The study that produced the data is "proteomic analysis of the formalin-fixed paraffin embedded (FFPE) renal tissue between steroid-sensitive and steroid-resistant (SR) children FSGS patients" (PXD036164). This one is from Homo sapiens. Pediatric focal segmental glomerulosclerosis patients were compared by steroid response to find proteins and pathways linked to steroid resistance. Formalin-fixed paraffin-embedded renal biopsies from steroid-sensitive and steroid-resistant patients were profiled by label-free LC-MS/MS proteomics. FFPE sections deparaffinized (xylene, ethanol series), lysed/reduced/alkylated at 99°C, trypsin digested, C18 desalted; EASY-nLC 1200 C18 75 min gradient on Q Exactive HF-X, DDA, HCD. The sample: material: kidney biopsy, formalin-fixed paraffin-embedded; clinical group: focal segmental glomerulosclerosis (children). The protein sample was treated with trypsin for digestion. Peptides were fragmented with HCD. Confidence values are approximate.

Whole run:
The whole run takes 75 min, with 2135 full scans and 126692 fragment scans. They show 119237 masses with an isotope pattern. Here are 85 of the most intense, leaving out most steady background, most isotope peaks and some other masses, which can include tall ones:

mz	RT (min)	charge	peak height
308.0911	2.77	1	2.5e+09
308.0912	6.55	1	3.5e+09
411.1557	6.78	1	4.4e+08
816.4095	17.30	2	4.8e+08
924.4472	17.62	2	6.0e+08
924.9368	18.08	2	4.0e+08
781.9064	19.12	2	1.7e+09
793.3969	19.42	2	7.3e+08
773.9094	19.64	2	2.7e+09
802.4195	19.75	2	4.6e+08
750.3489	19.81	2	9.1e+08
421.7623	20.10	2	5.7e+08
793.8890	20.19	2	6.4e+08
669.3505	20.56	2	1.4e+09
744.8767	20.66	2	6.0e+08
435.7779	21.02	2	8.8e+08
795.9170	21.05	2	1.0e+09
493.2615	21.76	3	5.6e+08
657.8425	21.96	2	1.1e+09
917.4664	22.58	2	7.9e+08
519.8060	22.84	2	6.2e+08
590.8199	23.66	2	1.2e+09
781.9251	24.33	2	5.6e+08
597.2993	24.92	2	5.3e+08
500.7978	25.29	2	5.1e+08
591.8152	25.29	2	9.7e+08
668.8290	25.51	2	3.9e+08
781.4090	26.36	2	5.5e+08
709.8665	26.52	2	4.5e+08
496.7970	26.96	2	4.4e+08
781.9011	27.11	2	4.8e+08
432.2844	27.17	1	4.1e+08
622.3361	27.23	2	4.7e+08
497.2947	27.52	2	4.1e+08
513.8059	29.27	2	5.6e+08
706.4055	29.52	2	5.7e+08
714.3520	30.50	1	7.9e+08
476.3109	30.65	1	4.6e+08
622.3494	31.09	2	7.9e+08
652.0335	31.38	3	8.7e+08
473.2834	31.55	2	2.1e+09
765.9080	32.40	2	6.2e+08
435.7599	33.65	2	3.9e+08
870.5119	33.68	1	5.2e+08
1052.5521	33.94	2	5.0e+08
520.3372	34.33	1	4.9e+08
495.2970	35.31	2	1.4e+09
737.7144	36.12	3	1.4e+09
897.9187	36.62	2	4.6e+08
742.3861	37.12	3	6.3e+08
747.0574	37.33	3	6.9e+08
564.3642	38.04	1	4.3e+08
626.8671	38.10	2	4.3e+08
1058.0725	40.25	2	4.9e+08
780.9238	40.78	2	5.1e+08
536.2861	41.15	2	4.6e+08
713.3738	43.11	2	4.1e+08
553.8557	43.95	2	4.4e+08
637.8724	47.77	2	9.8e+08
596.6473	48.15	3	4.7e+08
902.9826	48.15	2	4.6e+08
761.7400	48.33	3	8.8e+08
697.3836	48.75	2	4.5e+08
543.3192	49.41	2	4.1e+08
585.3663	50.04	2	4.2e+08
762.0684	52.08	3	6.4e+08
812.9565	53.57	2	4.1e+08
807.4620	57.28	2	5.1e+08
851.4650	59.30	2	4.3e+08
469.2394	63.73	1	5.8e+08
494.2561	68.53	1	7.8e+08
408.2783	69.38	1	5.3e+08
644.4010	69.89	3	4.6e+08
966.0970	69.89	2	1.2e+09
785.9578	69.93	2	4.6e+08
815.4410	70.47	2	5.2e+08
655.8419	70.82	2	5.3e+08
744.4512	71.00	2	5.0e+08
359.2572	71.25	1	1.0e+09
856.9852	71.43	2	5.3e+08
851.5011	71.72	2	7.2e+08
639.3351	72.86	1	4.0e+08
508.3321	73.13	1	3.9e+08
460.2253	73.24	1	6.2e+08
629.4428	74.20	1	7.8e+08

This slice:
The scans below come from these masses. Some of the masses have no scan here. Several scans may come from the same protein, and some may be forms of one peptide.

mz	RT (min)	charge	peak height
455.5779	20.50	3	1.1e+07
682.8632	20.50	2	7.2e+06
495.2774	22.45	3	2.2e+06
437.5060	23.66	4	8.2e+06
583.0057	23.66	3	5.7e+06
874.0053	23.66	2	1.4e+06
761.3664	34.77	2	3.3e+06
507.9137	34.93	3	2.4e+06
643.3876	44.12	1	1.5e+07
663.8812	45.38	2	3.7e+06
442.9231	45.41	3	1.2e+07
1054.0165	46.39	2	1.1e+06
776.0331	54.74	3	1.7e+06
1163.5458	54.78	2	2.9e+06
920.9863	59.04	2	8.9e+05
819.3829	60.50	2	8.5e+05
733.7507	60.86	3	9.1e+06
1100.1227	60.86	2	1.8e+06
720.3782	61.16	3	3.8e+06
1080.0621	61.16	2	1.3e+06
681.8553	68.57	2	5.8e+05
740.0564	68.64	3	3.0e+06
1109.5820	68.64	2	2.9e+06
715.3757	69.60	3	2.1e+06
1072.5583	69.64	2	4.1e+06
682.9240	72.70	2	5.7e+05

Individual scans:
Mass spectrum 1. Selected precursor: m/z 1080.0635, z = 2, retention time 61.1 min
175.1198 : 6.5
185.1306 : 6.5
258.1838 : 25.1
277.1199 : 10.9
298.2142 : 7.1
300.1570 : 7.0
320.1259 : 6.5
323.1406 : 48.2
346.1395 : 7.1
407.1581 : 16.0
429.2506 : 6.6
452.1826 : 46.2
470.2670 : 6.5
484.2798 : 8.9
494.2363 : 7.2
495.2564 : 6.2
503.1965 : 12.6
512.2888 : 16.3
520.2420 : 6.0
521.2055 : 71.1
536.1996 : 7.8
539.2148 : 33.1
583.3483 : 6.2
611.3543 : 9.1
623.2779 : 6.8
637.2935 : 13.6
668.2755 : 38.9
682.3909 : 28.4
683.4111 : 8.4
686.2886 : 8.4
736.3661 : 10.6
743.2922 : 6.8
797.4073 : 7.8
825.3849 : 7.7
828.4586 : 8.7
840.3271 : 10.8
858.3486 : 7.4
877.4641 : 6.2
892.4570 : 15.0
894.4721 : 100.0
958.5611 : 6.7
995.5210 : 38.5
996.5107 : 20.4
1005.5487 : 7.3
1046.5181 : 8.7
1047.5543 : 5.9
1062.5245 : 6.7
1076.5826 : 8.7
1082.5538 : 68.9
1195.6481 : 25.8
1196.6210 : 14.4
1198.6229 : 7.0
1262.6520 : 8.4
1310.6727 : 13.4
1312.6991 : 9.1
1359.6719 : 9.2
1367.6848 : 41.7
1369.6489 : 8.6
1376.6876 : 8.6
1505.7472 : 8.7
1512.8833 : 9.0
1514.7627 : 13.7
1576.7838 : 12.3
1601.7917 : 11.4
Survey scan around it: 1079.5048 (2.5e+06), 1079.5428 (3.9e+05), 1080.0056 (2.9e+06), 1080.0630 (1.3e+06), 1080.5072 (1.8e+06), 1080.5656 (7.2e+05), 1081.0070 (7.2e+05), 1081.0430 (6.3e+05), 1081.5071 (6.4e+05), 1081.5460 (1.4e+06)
Explained peaks: y_1 +R = 175.1198; y_4 +ATM(ox) = 494.2363; y_5 +E = 623.2779; y_6 +L = 736.3661; y_8 +GV = 892.4570; y_9 +L = 1005.5487; y_10 +A = 1076.5826; y_12 +GE = 1262.6520; y_13 +N = 1376.6876; y_14 +E = 1505.7472; y_15 +A = 1576.7838; b_2 +AL = 185.1306; b_3 +L = 298.2142; b_5 +AD = 484.2798; b_6 +V = 583.3483; y_8-CH4SO = 828.4586; y_13-CH4SO = 1312.6991; y_13-NH3 = 1359.6719
Top hit: ALLADVAENGEALGVLEATM(ox)R
Reliability: fairly confident, 90%
From: Protein amnionless (AMN, Q9BXJ7)

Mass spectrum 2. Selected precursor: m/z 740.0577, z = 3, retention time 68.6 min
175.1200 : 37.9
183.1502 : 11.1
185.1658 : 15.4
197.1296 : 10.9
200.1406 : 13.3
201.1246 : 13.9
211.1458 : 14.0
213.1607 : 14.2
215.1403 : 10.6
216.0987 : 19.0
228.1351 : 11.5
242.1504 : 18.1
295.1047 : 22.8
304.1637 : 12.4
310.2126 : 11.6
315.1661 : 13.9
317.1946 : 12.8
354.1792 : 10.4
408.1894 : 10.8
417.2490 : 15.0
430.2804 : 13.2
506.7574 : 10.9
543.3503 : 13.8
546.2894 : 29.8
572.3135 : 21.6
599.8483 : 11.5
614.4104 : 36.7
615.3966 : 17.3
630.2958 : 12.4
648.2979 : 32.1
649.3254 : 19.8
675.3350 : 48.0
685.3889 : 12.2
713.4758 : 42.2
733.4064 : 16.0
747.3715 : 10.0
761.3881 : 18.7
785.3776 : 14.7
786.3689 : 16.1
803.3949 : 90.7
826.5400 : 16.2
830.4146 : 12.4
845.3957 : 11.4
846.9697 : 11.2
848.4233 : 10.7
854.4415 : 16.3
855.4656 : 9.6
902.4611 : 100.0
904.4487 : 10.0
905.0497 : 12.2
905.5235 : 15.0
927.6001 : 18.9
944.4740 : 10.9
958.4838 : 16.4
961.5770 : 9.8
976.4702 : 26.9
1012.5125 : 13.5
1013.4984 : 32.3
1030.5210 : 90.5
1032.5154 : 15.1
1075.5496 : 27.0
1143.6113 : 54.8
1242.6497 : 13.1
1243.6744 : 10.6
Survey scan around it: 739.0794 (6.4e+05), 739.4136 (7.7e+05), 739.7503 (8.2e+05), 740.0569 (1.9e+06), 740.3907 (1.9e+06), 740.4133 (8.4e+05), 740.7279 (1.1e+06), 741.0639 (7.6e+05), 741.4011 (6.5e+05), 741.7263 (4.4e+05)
Explained peaks: y_1 +R = 175.1200; y_2 +E = 304.1637; y_3 +L = 417.2490; y_4 +E = 546.2894; y_5 +E = 675.3350; y_6 +Q = 803.3949; y_7 +V = 902.4611; y_8 +Q = 1030.5210; y_9 +L = 1143.6113; y_9 2+ = 572.3135; b_2 +IS = 201.1246; b_6 = 648.2979; b_7 +I = 761.3881; b_8 +S = 848.4233; b_9 +Q = 976.4702; b_10 +V = 1075.5496; y_6-H2O = 785.3776; y_6-NH3 = 786.3689; y_8-H2O = 1012.5125; y_8-NH3 = 1013.4984; y_8-H2O 2+ = 506.7574; b_6-H2O = 630.2958; b_8-H2O = 830.4146; VL-CO internal = 185.1658; QV-CO internal = 200.1406; VL internal = 213.1607; SQ internal = 216.0987; QV internal = 228.1351; LQ internal = 242.1504; SQV internal = 315.1661
Top hit: ISQGFDISQVLQVQEELER
Reliability: confident, 99%
From: Solute carrier family 12 member 1 (SLC12A1, Q13621)

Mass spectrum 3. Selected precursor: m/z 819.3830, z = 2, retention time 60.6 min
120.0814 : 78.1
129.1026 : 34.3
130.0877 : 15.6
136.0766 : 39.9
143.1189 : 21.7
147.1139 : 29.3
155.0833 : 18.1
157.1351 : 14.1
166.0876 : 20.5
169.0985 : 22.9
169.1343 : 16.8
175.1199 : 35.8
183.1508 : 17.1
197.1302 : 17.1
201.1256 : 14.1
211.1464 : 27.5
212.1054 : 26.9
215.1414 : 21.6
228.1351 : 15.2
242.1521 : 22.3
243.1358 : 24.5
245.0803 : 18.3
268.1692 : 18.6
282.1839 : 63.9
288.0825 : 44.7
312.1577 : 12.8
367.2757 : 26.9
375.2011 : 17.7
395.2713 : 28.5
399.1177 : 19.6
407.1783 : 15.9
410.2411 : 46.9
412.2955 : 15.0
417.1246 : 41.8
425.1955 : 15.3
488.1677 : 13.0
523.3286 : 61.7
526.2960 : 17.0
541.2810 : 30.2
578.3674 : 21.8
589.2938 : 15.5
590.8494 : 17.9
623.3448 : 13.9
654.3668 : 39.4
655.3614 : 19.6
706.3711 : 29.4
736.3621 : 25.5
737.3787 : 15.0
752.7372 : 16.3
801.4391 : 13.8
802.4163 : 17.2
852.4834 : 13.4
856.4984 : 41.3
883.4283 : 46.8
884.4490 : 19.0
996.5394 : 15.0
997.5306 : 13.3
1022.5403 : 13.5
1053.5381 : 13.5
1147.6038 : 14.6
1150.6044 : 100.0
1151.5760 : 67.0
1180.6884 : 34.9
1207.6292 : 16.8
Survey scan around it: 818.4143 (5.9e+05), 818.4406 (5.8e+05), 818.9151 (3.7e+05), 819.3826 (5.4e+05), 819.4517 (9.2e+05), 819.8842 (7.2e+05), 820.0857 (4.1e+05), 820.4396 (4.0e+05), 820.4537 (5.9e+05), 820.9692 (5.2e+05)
Explained peaks: y_1 +R = 175.1199; y_3 +AE = 375.2011; y_5 +VD = 589.2938; y_6 +F = 736.3621; y_7 +F = 883.4283; y_9 +GL = 1053.5381; y_10 +P = 1150.6044; b_3 +(fo)-SGD = 288.0825; b_4 +E = 417.1246; b_5 +A = 488.1677; b_4-H2O = 399.1177; imm F = 120.0814
Top hit: (fo)-SGDEAPGLFFVDAER
Reliability: fairly confident, 85%
From: Protein amnionless (AMN, Q9BXJ7)

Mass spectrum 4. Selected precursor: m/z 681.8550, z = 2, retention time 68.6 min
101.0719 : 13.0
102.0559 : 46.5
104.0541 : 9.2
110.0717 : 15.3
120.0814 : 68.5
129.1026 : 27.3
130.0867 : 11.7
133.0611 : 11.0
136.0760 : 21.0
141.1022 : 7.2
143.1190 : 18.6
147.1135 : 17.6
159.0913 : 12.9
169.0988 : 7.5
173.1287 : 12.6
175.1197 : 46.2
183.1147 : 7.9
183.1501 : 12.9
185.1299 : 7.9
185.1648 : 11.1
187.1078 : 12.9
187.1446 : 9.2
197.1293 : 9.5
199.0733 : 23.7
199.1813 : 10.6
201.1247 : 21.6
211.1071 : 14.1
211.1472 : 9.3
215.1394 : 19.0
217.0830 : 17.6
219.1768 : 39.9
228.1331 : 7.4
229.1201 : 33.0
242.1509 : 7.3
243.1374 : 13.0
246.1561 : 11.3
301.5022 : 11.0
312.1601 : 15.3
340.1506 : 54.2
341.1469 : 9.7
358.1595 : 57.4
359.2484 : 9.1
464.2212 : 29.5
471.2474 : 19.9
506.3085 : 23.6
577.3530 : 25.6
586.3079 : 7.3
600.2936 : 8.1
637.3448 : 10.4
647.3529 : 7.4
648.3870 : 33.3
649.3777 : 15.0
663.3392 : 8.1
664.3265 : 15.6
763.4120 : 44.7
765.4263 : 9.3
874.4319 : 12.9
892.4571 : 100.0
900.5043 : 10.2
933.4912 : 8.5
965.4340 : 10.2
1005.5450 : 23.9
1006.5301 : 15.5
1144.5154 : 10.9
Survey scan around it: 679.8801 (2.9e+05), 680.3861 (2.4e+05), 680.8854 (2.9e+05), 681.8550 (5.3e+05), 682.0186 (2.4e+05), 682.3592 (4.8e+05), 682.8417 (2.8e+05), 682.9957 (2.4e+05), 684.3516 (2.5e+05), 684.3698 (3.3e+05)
Explained peaks: y_1 +R = 175.1197; y_2 +A = 246.1561; y_3 +L = 359.2484; y_4 +F = 506.3085; y_5 +A = 577.3530; y_6 +A = 648.3870; y_7 +D = 763.4120; y_8 +E = 892.4571; y_9 +I = 1005.5450; b_2 +(fo)-IS = 229.1201; b_3 +E = 358.1595; b_4 +I = 471.2474; b_5 +E = 600.2936; y_8-H2O = 874.4319; b_2-H2O = 211.1071; b_3-H2O = 340.1506; a_2 = 201.1247; LA internal = 185.1299; SE-H2O internal = 199.0733; EI-CO internal = 215.1394; SE internal = 217.0830; EI internal = 243.1374; imm E = 102.0559; imm F = 120.0814
Top hit: (fo)-ISEIEDAAFLAR
Reliability: fairly confident, 90%
From: Erlin-2 (ERLIN2, O94905) (or a close relative)

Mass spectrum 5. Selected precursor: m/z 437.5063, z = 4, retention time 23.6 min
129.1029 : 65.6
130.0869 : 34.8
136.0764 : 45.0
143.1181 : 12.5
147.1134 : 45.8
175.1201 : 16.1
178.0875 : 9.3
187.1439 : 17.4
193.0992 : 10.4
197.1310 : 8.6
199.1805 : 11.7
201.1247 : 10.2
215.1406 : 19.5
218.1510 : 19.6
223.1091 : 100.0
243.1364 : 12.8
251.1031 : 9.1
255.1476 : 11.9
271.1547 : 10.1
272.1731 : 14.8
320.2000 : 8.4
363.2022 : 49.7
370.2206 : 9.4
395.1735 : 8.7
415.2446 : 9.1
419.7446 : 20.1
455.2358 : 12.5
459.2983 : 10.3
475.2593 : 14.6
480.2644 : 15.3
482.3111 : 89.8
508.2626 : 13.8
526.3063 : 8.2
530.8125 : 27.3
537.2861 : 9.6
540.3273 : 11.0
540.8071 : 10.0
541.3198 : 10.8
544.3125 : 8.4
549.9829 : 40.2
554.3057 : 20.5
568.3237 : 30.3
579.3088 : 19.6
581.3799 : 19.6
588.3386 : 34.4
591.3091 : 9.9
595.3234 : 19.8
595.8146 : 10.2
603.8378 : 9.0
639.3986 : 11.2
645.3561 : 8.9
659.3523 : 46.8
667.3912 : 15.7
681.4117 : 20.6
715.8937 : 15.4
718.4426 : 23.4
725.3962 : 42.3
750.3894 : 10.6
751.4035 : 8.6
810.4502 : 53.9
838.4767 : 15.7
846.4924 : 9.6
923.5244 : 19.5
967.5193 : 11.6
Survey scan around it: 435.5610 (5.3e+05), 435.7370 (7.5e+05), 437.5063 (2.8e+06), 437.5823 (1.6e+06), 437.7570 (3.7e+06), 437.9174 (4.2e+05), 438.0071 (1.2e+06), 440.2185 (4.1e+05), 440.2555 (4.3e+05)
Explained peaks: y_1 +K = 147.1134; y_2 +A = 218.1510; y_4 +QL = 459.2983; y_5 +E = 588.3386; y_6 +H = 725.3962; y_6 2+ = 363.2022; y_7 +I = 838.4767; y_7 2+ = 419.7446; y_8 +E = 967.5193; y_9 2+ +L = 540.8071; y_14 3+ = 549.9829; b_3 +VNR = 370.2206; b_5 +PS = 554.3057; b_6 +L = 667.3912; y_1-H2O = 129.1029; y_1-NH3 = 130.0869; y_2-NH3 = 201.1247; y_8-H2O 2+ = 475.2593; b_5-NH3 = 537.2861; a_6 = 639.3986; NRPS internal = 455.2358
Top hit: VNRPSLLEIHEQLAK
Reliability: confident, 99%
From: Solute carrier family 12 member 1 (SLC12A1, Q13621)

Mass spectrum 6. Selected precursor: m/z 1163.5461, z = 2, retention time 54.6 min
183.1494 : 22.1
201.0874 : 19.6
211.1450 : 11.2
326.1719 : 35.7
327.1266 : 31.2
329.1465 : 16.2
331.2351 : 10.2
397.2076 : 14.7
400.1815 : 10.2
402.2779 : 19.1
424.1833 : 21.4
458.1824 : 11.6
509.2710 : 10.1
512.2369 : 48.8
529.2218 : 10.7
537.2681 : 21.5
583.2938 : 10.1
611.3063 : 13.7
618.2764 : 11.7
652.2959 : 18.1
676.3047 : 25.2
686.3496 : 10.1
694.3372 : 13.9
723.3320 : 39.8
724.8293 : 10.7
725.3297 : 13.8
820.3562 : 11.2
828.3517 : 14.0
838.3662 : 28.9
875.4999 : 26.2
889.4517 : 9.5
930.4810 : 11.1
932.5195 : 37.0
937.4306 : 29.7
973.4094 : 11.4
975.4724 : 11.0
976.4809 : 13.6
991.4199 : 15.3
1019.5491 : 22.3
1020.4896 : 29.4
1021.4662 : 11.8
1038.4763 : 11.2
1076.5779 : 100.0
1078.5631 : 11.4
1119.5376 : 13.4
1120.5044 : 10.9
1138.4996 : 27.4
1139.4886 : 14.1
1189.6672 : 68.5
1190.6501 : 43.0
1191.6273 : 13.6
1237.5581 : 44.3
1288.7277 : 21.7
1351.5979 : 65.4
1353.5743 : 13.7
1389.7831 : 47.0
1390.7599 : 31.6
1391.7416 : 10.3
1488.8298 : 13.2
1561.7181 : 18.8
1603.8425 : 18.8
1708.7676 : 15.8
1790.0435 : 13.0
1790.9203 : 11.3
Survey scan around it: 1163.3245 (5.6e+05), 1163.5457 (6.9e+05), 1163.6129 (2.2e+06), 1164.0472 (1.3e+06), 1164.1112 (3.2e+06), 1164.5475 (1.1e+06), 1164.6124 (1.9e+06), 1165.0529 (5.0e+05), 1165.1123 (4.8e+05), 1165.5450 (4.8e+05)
Explained peaks: y_7 = 618.2764; y_10 +PLF = 975.4724; b_4 = 329.1465; b_9 = 828.3517; b_10 +Y = 991.4199; b_11 +F = 1138.4996; b_12 +V = 1237.5581; b_13 +N = 1351.5979; b_13 2+ = 676.3047; b_14 2+ +P = 724.8293; b_15 +L = 1561.7181; y_2-H2O = 201.0874; y_6-H2O = 529.2218; b_10-H2O = 973.4094; b_14 2+ isotope = 725.3297
Top hit: AAADSTSHSYFVNPLFAGAEAEA
Reliability: fairly confident, 90%
From: Protein amnionless (AMN, Q9BXJ7)

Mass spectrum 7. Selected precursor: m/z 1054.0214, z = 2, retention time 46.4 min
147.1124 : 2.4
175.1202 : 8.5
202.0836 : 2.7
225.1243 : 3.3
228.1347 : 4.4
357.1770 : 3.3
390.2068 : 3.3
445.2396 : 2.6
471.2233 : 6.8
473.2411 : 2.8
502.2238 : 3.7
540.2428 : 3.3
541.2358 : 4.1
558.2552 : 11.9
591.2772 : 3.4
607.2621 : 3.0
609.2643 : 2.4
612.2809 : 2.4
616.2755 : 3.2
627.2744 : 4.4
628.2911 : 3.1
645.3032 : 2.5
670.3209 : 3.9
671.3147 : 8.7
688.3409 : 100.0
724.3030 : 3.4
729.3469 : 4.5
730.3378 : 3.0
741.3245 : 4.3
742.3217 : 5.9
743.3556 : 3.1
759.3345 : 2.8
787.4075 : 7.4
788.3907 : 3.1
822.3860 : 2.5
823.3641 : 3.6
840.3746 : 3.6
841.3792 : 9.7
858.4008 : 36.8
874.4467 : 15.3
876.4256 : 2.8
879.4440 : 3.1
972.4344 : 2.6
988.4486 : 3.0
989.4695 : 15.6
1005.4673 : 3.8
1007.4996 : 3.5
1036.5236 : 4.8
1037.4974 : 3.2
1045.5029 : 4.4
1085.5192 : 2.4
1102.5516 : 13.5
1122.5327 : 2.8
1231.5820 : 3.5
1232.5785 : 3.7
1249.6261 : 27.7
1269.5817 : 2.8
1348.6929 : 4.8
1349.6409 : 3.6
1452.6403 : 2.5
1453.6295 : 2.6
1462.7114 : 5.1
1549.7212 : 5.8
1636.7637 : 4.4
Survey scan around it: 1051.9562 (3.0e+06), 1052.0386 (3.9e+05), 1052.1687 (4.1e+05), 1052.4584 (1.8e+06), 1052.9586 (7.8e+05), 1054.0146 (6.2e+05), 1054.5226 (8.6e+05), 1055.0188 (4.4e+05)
Explained peaks: y_1 +R = 175.1202; y_3 +TN = 390.2068; y_6 +PSN = 688.3409; y_7 +V = 787.4075; y_8 +S = 874.4467; y_9 +D = 989.4695; y_10 +L = 1102.5516; y_11 +F = 1249.6261; y_12 +V = 1348.6929; b_3 +(ac)-SLN = 357.1770; b_4 +N = 471.2233; b_5 +S = 558.2552; b_7 +SN = 759.3345; b_8 +V = 858.4008; b_9 +F = 1005.4673; y_6-H2O = 670.3209; y_6-NH3 = 671.3147; y_9-NH3 = 972.4344; y_10-NH3 = 1085.5192; y_11-NH3 = 1232.5785; b_2-H2O = 225.1243; b_5-H2O = 540.2428; b_5-NH3 = 541.2358; b_6-H2O = 627.2744; b_7-H2O = 741.3245; b_8-NH3 = 841.3792; b_9-NH3 = 988.4486; parent-NH3 2+ = 1045.5029; NS internal = 202.0836; LN internal = 228.1347
Top hit: (ac)-SLNNSSNVFLDSVPSNTNR
Reliability: confident, 99%
From: Solute carrier family 12 member 1 (SLC12A1, Q13621)

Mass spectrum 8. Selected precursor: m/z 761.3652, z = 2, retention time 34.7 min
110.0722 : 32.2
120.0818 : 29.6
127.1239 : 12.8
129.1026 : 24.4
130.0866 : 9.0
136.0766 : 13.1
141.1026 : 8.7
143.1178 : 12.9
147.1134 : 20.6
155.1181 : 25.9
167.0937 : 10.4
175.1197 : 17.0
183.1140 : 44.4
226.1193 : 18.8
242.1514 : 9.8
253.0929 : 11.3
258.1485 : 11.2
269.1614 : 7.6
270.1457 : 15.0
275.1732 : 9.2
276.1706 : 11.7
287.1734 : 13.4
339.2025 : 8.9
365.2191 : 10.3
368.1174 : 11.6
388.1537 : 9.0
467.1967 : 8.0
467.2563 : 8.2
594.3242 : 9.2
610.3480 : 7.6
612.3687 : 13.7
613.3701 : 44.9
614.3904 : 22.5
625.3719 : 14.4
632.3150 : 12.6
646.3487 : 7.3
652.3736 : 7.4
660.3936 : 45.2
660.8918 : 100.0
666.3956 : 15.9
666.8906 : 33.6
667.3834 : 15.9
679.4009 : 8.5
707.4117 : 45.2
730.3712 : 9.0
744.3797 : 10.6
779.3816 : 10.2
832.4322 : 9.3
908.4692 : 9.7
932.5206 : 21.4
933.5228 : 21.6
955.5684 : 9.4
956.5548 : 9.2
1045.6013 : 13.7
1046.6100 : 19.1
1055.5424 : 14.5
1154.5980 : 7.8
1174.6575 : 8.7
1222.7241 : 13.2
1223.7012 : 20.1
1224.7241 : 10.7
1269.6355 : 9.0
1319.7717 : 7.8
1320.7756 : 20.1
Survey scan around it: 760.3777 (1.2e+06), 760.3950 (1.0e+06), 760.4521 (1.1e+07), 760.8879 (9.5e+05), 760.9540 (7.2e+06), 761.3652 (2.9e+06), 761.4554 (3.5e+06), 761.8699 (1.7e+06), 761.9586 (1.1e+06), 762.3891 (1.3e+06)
Explained peaks: y_1 +R = 175.1197; y_8 = 908.4692; y_9 +F = 1055.5424; y_10 +V = 1154.5980; y_11 +D = 1269.6355; b_2 +HD = 253.0929; b_3 +D = 368.1174; b_4 +V = 467.1967; y_7-NH3 = 744.3797; imm H = 110.0722; imm F = 120.0818
Top hit: HDDVFFPPSASFR
Reliability: fairly confident, 90%
From: Protein amnionless (AMN, Q9BXJ7)

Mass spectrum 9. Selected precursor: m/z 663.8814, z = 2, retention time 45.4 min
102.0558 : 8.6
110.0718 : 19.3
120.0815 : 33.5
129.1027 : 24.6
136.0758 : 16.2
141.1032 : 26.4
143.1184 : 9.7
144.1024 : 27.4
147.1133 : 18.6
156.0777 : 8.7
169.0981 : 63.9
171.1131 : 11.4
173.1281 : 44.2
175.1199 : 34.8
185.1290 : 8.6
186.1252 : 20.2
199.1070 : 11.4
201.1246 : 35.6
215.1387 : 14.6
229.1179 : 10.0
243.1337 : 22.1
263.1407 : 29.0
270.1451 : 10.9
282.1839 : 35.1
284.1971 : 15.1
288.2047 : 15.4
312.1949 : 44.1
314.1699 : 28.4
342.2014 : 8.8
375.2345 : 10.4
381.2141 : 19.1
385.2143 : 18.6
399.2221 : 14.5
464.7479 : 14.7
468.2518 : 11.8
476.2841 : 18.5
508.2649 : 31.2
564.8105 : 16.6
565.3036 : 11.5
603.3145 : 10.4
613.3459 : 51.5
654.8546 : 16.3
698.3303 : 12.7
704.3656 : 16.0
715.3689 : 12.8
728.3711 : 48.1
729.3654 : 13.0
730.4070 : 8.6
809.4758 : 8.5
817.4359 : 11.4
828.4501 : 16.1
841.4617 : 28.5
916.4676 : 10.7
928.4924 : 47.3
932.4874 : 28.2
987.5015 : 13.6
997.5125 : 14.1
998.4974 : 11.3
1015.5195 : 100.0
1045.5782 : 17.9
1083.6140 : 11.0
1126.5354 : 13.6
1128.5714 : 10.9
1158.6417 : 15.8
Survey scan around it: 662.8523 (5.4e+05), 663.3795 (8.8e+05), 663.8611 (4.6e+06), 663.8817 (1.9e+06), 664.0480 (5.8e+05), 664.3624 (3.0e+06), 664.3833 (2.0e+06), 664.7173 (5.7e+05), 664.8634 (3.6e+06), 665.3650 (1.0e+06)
Explained peaks: y_1 +K = 147.1133; y_5 = 603.3145; y_6 +T = 704.3656; y_8 +DI = 932.4874; y_9 +L = 1045.5782; y_10 +L = 1158.6417; b_2 +PA = 169.0981; b_3 +L = 282.1839; y_1-H2O = 129.1027; a_2 = 141.1032; LLD internal = 342.2014; imm H = 110.0718; imm F = 120.0815
Top hit: PALLDITHAFTK
Reliability: confident, 98%
From: Solute carrier family 12 member 1 (SLC12A1, Q13621)

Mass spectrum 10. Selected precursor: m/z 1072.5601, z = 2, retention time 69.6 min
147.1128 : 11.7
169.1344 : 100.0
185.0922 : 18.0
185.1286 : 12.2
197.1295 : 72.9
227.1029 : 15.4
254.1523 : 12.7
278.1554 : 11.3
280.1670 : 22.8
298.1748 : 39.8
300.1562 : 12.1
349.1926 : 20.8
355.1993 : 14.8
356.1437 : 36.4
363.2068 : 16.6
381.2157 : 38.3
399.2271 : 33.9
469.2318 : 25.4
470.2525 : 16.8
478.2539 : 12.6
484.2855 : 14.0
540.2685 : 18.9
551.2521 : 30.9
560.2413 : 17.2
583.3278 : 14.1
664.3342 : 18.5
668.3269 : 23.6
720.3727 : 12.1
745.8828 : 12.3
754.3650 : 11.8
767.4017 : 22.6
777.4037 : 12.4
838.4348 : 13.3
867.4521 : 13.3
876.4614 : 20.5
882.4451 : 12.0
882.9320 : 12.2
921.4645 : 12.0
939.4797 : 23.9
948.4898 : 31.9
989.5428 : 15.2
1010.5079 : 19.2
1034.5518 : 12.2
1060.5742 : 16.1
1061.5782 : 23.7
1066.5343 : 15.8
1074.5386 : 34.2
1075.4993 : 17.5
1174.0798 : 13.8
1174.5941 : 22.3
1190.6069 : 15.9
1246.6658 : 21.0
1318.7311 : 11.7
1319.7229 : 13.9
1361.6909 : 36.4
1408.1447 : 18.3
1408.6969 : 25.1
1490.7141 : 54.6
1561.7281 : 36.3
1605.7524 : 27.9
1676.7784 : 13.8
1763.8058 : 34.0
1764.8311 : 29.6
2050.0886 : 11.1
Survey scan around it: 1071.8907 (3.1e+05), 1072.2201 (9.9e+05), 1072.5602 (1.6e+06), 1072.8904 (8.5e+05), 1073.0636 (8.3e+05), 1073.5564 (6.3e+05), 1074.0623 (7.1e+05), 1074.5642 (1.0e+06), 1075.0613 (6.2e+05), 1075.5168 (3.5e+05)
Against scan 1, this peptide measures about 15.01 Da lighter. Recurring here: that scan's b_2 and b_5. Shifted by that mass: that scan's y_13 to 1361.6909, y_14 to 1490.7141.
Explained peaks: y_6 = 720.3727; y_8 +GV = 876.4614; y_9 +L = 989.5428; y_10 +A = 1060.5742; y_12 +GE = 1246.6658; y_13 +N(deam) = 1361.6909; y_14 +E = 1490.7141; y_15 +A = 1561.7281; b_2 +AL = 185.1286; b_5 +LAD = 484.2855
Top hit: ALLADVAEN(deam)GEALGVLEATMR
Reliability: fairly confident, 95%
From: Protein amnionless (AMN, Q9BXJ7)

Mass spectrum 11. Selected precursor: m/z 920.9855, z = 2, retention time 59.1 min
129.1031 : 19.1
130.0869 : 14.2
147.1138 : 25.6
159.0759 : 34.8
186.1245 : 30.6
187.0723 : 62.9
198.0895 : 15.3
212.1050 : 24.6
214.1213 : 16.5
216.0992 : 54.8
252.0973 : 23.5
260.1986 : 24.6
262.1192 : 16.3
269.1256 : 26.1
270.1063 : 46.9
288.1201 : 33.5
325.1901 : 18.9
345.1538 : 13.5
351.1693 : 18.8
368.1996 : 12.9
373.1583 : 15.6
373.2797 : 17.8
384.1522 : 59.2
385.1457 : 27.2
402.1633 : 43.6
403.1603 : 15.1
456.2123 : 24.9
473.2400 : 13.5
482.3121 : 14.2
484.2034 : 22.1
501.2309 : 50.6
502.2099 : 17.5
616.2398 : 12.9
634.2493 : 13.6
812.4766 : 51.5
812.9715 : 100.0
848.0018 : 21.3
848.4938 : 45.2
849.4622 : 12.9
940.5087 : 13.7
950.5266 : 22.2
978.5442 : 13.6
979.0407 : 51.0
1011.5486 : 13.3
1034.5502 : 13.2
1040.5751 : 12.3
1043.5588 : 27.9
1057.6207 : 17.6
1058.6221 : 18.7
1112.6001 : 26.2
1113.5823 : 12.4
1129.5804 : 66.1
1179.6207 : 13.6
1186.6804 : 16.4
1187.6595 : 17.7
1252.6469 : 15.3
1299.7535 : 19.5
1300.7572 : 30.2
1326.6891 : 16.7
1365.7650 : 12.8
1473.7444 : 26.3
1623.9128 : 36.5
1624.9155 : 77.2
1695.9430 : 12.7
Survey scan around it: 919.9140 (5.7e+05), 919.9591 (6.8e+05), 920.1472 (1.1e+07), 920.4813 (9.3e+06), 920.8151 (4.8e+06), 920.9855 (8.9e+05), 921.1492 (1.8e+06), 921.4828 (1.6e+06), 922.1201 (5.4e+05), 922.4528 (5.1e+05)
Explained peaks: y_4 = 482.3121; y_8 = 940.5087; y_9 +A = 1011.5486; y_10 +T = 1112.6001; y_12 +DV = 1326.6891; y_13 +F = 1473.7444; b_2 +(cam)-NP = 269.1256; b_3 +V = 368.1996; b_2-NH3 = 252.0973; b_3-NH3 = 351.1693
Top hit: (cam)-NPVFDVTASEELPLPR
Reliability: doubtful, 30%
From: Protein amnionless (AMN, Q9BXJ7), if the peptide is right

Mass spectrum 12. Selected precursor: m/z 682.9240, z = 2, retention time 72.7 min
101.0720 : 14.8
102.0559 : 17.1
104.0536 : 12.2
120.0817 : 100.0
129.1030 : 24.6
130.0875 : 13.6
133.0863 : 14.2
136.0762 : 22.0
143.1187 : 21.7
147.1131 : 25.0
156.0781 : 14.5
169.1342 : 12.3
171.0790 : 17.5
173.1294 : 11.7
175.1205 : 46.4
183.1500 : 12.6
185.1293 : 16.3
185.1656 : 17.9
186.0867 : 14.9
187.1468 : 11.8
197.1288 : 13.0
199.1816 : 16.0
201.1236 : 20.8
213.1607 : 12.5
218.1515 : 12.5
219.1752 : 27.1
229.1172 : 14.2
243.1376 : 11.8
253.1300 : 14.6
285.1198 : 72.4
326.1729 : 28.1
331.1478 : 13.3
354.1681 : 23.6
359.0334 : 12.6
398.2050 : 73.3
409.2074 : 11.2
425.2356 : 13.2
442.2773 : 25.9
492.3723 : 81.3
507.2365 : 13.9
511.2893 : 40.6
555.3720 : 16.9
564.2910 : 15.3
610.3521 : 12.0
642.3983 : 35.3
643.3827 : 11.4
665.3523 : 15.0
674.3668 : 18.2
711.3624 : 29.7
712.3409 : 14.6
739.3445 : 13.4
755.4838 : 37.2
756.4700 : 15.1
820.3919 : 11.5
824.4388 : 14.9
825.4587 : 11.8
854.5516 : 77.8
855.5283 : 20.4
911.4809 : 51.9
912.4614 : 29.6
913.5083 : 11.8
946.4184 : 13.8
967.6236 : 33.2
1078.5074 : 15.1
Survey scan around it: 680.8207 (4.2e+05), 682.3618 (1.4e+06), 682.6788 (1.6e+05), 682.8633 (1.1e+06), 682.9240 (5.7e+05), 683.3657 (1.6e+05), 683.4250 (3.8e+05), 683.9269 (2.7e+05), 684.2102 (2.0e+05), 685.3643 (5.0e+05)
Explained peaks: y_1 +R = 175.1205; y_4 +PVA = 442.2773; y_5 +L = 555.3720; y_6 +S = 642.3983; y_7 +L = 755.4838; y_8 +V = 854.5516; y_9 +I = 967.6236; b_2 +(fo)-AA = 171.0790; b_3 +N = 285.1198; b_4 +L = 398.2050; b_5 +I = 511.2893; b_6 +V = 610.3521
Top hit: (fo)-AANLIVLSLPVAR
Reliability: fairly confident, 90%
From: Solute carrier family 12 member 1 (SLC12A1, Q13621)

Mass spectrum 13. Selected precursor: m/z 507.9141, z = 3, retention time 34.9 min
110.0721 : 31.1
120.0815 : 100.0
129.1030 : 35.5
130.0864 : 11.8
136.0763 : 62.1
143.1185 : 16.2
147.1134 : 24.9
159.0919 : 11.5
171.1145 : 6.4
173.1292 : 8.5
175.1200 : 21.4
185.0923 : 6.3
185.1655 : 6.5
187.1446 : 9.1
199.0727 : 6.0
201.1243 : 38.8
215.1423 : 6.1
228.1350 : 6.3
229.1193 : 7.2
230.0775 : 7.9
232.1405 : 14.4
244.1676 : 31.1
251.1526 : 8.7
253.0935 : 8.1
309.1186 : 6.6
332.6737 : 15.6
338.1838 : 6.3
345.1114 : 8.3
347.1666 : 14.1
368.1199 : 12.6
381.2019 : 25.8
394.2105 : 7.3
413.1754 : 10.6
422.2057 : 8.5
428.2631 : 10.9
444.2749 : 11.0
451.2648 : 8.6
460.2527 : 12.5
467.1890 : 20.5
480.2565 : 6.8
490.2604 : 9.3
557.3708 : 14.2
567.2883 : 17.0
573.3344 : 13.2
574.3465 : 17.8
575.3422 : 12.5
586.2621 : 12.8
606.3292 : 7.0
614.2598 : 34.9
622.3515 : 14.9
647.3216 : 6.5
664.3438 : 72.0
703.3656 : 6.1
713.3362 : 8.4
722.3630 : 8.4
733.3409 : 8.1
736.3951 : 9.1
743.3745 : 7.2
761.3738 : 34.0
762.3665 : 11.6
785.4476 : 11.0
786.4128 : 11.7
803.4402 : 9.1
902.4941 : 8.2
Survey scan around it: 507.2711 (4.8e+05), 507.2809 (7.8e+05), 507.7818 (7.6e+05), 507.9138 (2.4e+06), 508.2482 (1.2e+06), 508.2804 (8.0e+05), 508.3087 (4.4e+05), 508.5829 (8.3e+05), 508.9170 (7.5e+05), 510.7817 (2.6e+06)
Same neutral mass as scan 8, at another charge and at about the same time. Shared peaks include that scan's b_2, b_3, b_4 and y_1.
Explained peaks: y_1 +R = 175.1200; y_4 +ASF = 480.2565; y_5 +S = 567.2883; y_6 +P = 664.3438; y_6 2+ = 332.6737; y_7 2+ +P = 381.2019; b_2 +HD = 253.0935; b_3 +D = 368.1199; b_4 +V = 467.1890; b_5 +F = 614.2598; y_6-NH3 = 647.3216; a_5 = 586.2621; VFF internal = 394.2105; imm H = 110.0721; imm F = 120.0815
Top hit: HDDVFFPPSASFR
Reliability: confident, 99%
From: Protein amnionless (AMN, Q9BXJ7)

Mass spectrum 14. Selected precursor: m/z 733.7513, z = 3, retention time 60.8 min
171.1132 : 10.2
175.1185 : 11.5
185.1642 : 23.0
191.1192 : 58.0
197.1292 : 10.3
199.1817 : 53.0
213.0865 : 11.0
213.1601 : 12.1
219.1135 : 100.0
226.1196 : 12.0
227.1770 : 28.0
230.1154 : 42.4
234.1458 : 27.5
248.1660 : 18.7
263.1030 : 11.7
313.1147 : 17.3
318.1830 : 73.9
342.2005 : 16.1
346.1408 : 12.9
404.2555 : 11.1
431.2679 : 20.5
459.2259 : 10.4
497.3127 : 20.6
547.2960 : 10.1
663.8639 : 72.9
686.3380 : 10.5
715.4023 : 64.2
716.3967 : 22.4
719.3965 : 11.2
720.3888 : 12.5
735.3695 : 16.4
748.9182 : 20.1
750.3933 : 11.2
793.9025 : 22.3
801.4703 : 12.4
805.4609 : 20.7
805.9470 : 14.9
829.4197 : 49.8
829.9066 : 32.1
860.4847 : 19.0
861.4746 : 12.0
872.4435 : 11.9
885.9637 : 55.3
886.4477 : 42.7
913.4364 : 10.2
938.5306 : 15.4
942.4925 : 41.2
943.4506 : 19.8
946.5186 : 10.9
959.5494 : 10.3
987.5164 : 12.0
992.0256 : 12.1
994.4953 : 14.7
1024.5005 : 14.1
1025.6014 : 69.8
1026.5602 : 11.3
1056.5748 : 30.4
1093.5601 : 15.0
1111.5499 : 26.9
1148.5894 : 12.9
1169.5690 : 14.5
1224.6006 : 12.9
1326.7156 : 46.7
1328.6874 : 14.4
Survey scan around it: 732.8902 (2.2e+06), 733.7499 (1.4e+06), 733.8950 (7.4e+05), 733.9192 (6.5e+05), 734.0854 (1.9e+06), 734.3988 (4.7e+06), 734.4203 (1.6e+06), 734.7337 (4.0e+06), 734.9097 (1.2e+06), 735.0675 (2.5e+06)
Explained peaks: y_2 +SK = 234.1458; y_4 +AV = 404.2555; y_8 = 801.4703; y_9 +H = 938.5306; y_12 +PQY = 1326.7156; y_12 2+ = 663.8639; y_14 2+ +GL = 748.9182; y_15 2+ +L = 805.4609; b_2 +IL = 227.1770; b_3 +D = 342.2005; a_2 = 199.1817; FLG internal = 318.1830; FLGL internal = 431.2679
Top hit: ILDTFLGLPQYHGLQVAVSK
Reliability: fairly confident, 90%
From: Protein amnionless (AMN, Q9BXJ7)

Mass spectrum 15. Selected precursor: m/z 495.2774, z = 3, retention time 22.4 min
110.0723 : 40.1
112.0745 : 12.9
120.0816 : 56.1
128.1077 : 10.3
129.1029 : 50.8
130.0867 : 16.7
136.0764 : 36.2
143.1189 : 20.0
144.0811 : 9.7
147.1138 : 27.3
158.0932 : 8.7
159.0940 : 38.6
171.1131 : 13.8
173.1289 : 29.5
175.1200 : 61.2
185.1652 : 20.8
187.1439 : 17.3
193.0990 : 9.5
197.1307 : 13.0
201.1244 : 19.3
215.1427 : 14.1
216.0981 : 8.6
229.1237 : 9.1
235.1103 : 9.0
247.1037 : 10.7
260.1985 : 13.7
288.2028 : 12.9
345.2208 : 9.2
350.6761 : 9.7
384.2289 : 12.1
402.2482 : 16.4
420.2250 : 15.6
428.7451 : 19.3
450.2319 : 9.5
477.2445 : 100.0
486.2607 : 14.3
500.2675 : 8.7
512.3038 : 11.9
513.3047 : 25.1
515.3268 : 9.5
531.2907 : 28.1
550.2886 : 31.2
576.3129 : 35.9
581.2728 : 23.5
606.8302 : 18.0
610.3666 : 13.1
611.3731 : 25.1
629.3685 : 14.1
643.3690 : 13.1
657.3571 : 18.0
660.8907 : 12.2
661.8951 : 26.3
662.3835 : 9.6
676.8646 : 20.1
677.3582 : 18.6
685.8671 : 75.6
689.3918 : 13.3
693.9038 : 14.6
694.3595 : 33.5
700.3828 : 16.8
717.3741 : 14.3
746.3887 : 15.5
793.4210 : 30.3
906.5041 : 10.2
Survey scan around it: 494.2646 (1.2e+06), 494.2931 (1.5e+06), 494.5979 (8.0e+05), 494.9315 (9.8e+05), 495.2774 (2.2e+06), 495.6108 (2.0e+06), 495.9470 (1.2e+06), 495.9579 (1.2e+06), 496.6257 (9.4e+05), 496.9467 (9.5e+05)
Explained peaks: y_1 +R = 175.1200; y_6 = 700.3828; y_7 2+ +R = 428.7451; y_8 2+ +D = 486.2607; y_9 2+ +Q = 550.2886; y_10 2+ +L = 606.8302; y_11 2+ +T = 657.3571; y_12 2+ +G = 685.8671; b_2 +IG = 171.1131; b_5 +TLQ = 513.3047; y_1-NH3 = 158.0932; y_12-H2O 2+ = 676.8646; y_12-NH3 2+ = 677.3582; a_2 = 143.1189; imm F = 120.0816
Top hit: IGTLQDRPPSPFR
Reliability: confident, 99%
From: Pleckstrin homology-like domain family B member 1 (PHLDB1, Q86UU1)
Likely also present: SQIHDIVLVGGSTR/3 at m/z 494.61, with b_2 = 216.0981; y_4 = 420.2250; y_5 = 477.2445; y_6 = 576.3129; b_5 = 581.2728; b_6 = 694.3595; b_7 = 793.4210; b_8 = 906.5041

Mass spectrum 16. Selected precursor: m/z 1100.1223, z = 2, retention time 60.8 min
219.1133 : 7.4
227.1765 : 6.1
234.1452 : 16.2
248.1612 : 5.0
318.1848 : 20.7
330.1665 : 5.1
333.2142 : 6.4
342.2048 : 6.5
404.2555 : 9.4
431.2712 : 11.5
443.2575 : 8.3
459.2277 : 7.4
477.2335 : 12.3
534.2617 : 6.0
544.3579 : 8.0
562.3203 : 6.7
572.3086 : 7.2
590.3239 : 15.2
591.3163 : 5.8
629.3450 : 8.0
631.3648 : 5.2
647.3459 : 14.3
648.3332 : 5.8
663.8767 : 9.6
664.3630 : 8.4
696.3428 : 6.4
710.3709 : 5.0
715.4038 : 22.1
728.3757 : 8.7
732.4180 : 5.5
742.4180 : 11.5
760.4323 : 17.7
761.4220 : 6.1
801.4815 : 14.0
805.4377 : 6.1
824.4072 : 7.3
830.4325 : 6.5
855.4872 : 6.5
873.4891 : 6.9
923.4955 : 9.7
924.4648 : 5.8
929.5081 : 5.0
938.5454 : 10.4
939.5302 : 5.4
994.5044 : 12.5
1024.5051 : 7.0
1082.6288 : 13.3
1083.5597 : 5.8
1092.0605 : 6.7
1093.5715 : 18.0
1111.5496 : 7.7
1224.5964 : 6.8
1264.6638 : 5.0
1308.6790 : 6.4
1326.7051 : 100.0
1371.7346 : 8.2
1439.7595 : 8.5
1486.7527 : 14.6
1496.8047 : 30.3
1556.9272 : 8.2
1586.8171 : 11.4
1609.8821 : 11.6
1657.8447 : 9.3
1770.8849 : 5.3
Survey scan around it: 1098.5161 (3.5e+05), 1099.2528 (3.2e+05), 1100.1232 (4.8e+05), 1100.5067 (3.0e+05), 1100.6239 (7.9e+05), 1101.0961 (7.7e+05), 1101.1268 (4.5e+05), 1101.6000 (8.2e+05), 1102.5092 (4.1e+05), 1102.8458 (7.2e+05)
Same neutral mass as scan 14, in a different charge state and at about the same time. Recurring here: that scan's b_2, b_3, y_2, y_4, y_8, y_9 and y_12.
Explained peaks: y_2 +SK = 234.1452; y_3 +V = 333.2142; y_4 +A = 404.2555; y_6 +QV = 631.3648; y_8 +GL = 801.4815; y_9 +H = 938.5454; y_12 +PQY = 1326.7051; y_14 +GL = 1496.8047; y_15 +L = 1609.8821; y_17 2+ +TF = 929.5081; b_2 +IL = 227.1765; b_3 +D = 342.2048; b_4 +T = 443.2575; b_5 +F = 590.3239; b_7 +LG = 760.4323; b_13 2+ = 728.3757; b_5-H2O = 572.3086; b_7-H2O = 742.4180; b_8-H2O = 855.4872; FLG internal = 318.1848; LDT internal = 330.1665; LDTF internal = 477.2335; PQYHGL internal = 696.3428
Top hit: ILDTFLGLPQYHGLQVAVSK
Reliability: confident, 99%
From: Protein amnionless (AMN, Q9BXJ7)

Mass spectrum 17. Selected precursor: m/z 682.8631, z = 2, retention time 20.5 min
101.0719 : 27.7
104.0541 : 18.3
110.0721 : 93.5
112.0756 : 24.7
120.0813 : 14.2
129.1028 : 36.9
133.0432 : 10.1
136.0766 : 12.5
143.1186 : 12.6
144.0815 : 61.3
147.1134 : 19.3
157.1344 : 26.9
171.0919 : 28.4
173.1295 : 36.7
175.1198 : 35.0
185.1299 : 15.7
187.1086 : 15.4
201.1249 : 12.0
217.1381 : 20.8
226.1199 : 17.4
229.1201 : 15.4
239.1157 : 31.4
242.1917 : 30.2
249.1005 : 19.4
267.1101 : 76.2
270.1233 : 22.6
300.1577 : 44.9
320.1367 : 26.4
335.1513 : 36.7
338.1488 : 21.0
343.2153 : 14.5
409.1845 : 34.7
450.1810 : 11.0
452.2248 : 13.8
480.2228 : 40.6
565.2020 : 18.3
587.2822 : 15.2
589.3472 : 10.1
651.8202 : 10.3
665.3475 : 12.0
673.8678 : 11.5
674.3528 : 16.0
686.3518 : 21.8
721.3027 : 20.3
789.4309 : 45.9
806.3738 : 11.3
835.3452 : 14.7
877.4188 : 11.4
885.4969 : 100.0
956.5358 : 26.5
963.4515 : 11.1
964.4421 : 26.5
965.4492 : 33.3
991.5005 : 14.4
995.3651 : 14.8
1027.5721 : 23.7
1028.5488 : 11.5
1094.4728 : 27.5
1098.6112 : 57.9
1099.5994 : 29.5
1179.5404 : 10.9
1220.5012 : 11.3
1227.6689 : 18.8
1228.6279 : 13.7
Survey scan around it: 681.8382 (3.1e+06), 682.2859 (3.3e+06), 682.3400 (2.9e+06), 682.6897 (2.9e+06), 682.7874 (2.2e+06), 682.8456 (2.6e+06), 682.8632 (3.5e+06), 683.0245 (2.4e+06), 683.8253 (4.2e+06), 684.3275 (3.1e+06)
Explained peaks: y_1 +R = 175.1198; y_5 = 589.3472; y_9 = 885.4969; y_10 +A = 956.5358; y_11 +A = 1027.5721; y_12 +A = 1098.6112; b_2 +HE = 267.1101; b_3 +A = 338.1488; b_4 +A = 409.1845; b_5 +A = 480.2228; b_2-H2O = 249.1005; b_3-H2O = 320.1367; a_2 = 239.1157; a_5 = 452.2248; parent-NH3 2+ = 674.3528; PAG internal = 226.1199; imm H = 110.0721; imm F = 120.0813
Top hit: HEAAAPAGAPLGFR
Reliability: confident, 99%
From: Protein amnionless (AMN, Q9BXJ7)

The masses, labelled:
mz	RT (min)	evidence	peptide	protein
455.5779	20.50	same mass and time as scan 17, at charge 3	HEAAAPAGAPLGFR	AMN
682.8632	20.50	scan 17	HEAAAPAGAPLGFR	AMN
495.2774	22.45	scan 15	IGTLQDRPPSPFR	PHLDB1
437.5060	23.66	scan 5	VNRPSLLEIHEQLAK	SLC12A1
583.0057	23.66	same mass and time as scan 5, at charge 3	VNRPSLLEIHEQLAK	SLC12A1
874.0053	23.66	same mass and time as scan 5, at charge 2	VNRPSLLEIHEQLAK	SLC12A1
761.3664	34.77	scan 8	HDDVFFPPSASFR	AMN
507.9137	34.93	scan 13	HDDVFFPPSASFR	AMN
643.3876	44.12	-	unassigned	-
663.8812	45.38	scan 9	PALLDITHAFTK	SLC12A1
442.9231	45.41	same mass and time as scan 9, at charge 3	PALLDITHAFTK	SLC12A1
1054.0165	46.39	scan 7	(ac)-SLNNSSNVFLDSVPSNTNR	SLC12A1
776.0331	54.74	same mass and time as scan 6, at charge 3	AAADSTSHSYFVNPLFAGAEAEA	AMN
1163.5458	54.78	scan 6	AAADSTSHSYFVNPLFAGAEAEA	AMN
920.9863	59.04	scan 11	(cam)-NPVFDVTASEELPLPR (only a guess)	AMN, if the peptide is right
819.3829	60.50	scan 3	(fo)-SGDEAPGLFFVDAER	AMN
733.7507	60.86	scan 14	ILDTFLGLPQYHGLQVAVSK	AMN
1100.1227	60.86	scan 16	ILDTFLGLPQYHGLQVAVSK	AMN
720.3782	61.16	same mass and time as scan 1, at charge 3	ALLADVAENGEALGVLEATM(ox)R	AMN
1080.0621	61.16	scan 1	ALLADVAENGEALGVLEATM(ox)R	AMN
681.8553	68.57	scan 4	(fo)-ISEIEDAAFLAR	ERLIN2 (or a close relative)
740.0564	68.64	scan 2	ISQGFDISQVLQVQEELER	SLC12A1
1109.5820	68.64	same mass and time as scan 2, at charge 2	ISQGFDISQVLQVQEELER	SLC12A1
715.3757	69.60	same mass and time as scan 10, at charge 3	ALLADVAEN(deam)GEALGVLEATMR	AMN
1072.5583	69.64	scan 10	ALLADVAEN(deam)GEALGVLEATMR	AMN
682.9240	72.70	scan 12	(fo)-AANLIVLSLPVAR	SLC12A1

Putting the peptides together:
- Scans 1, 3, 6, 8, 10, 13, 14, 16 and 17: 6 peptides of Protein amnionless (AMN, Q9BXJ7). These scans cover residues 120-134, 139-151, 274-293, 327-347, 394-407 and 431-453 of its 453 residues. Scan 11 may belong here too.
- Scans 2, 5, 7, 9 and 12: 5 peptides of Solute carrier family 12 member 1 (SLC12A1, Q13621). These scans cover residues 2-20, 126-140, 695-706, 815-833 and 1049-1061 of its 1099 residues.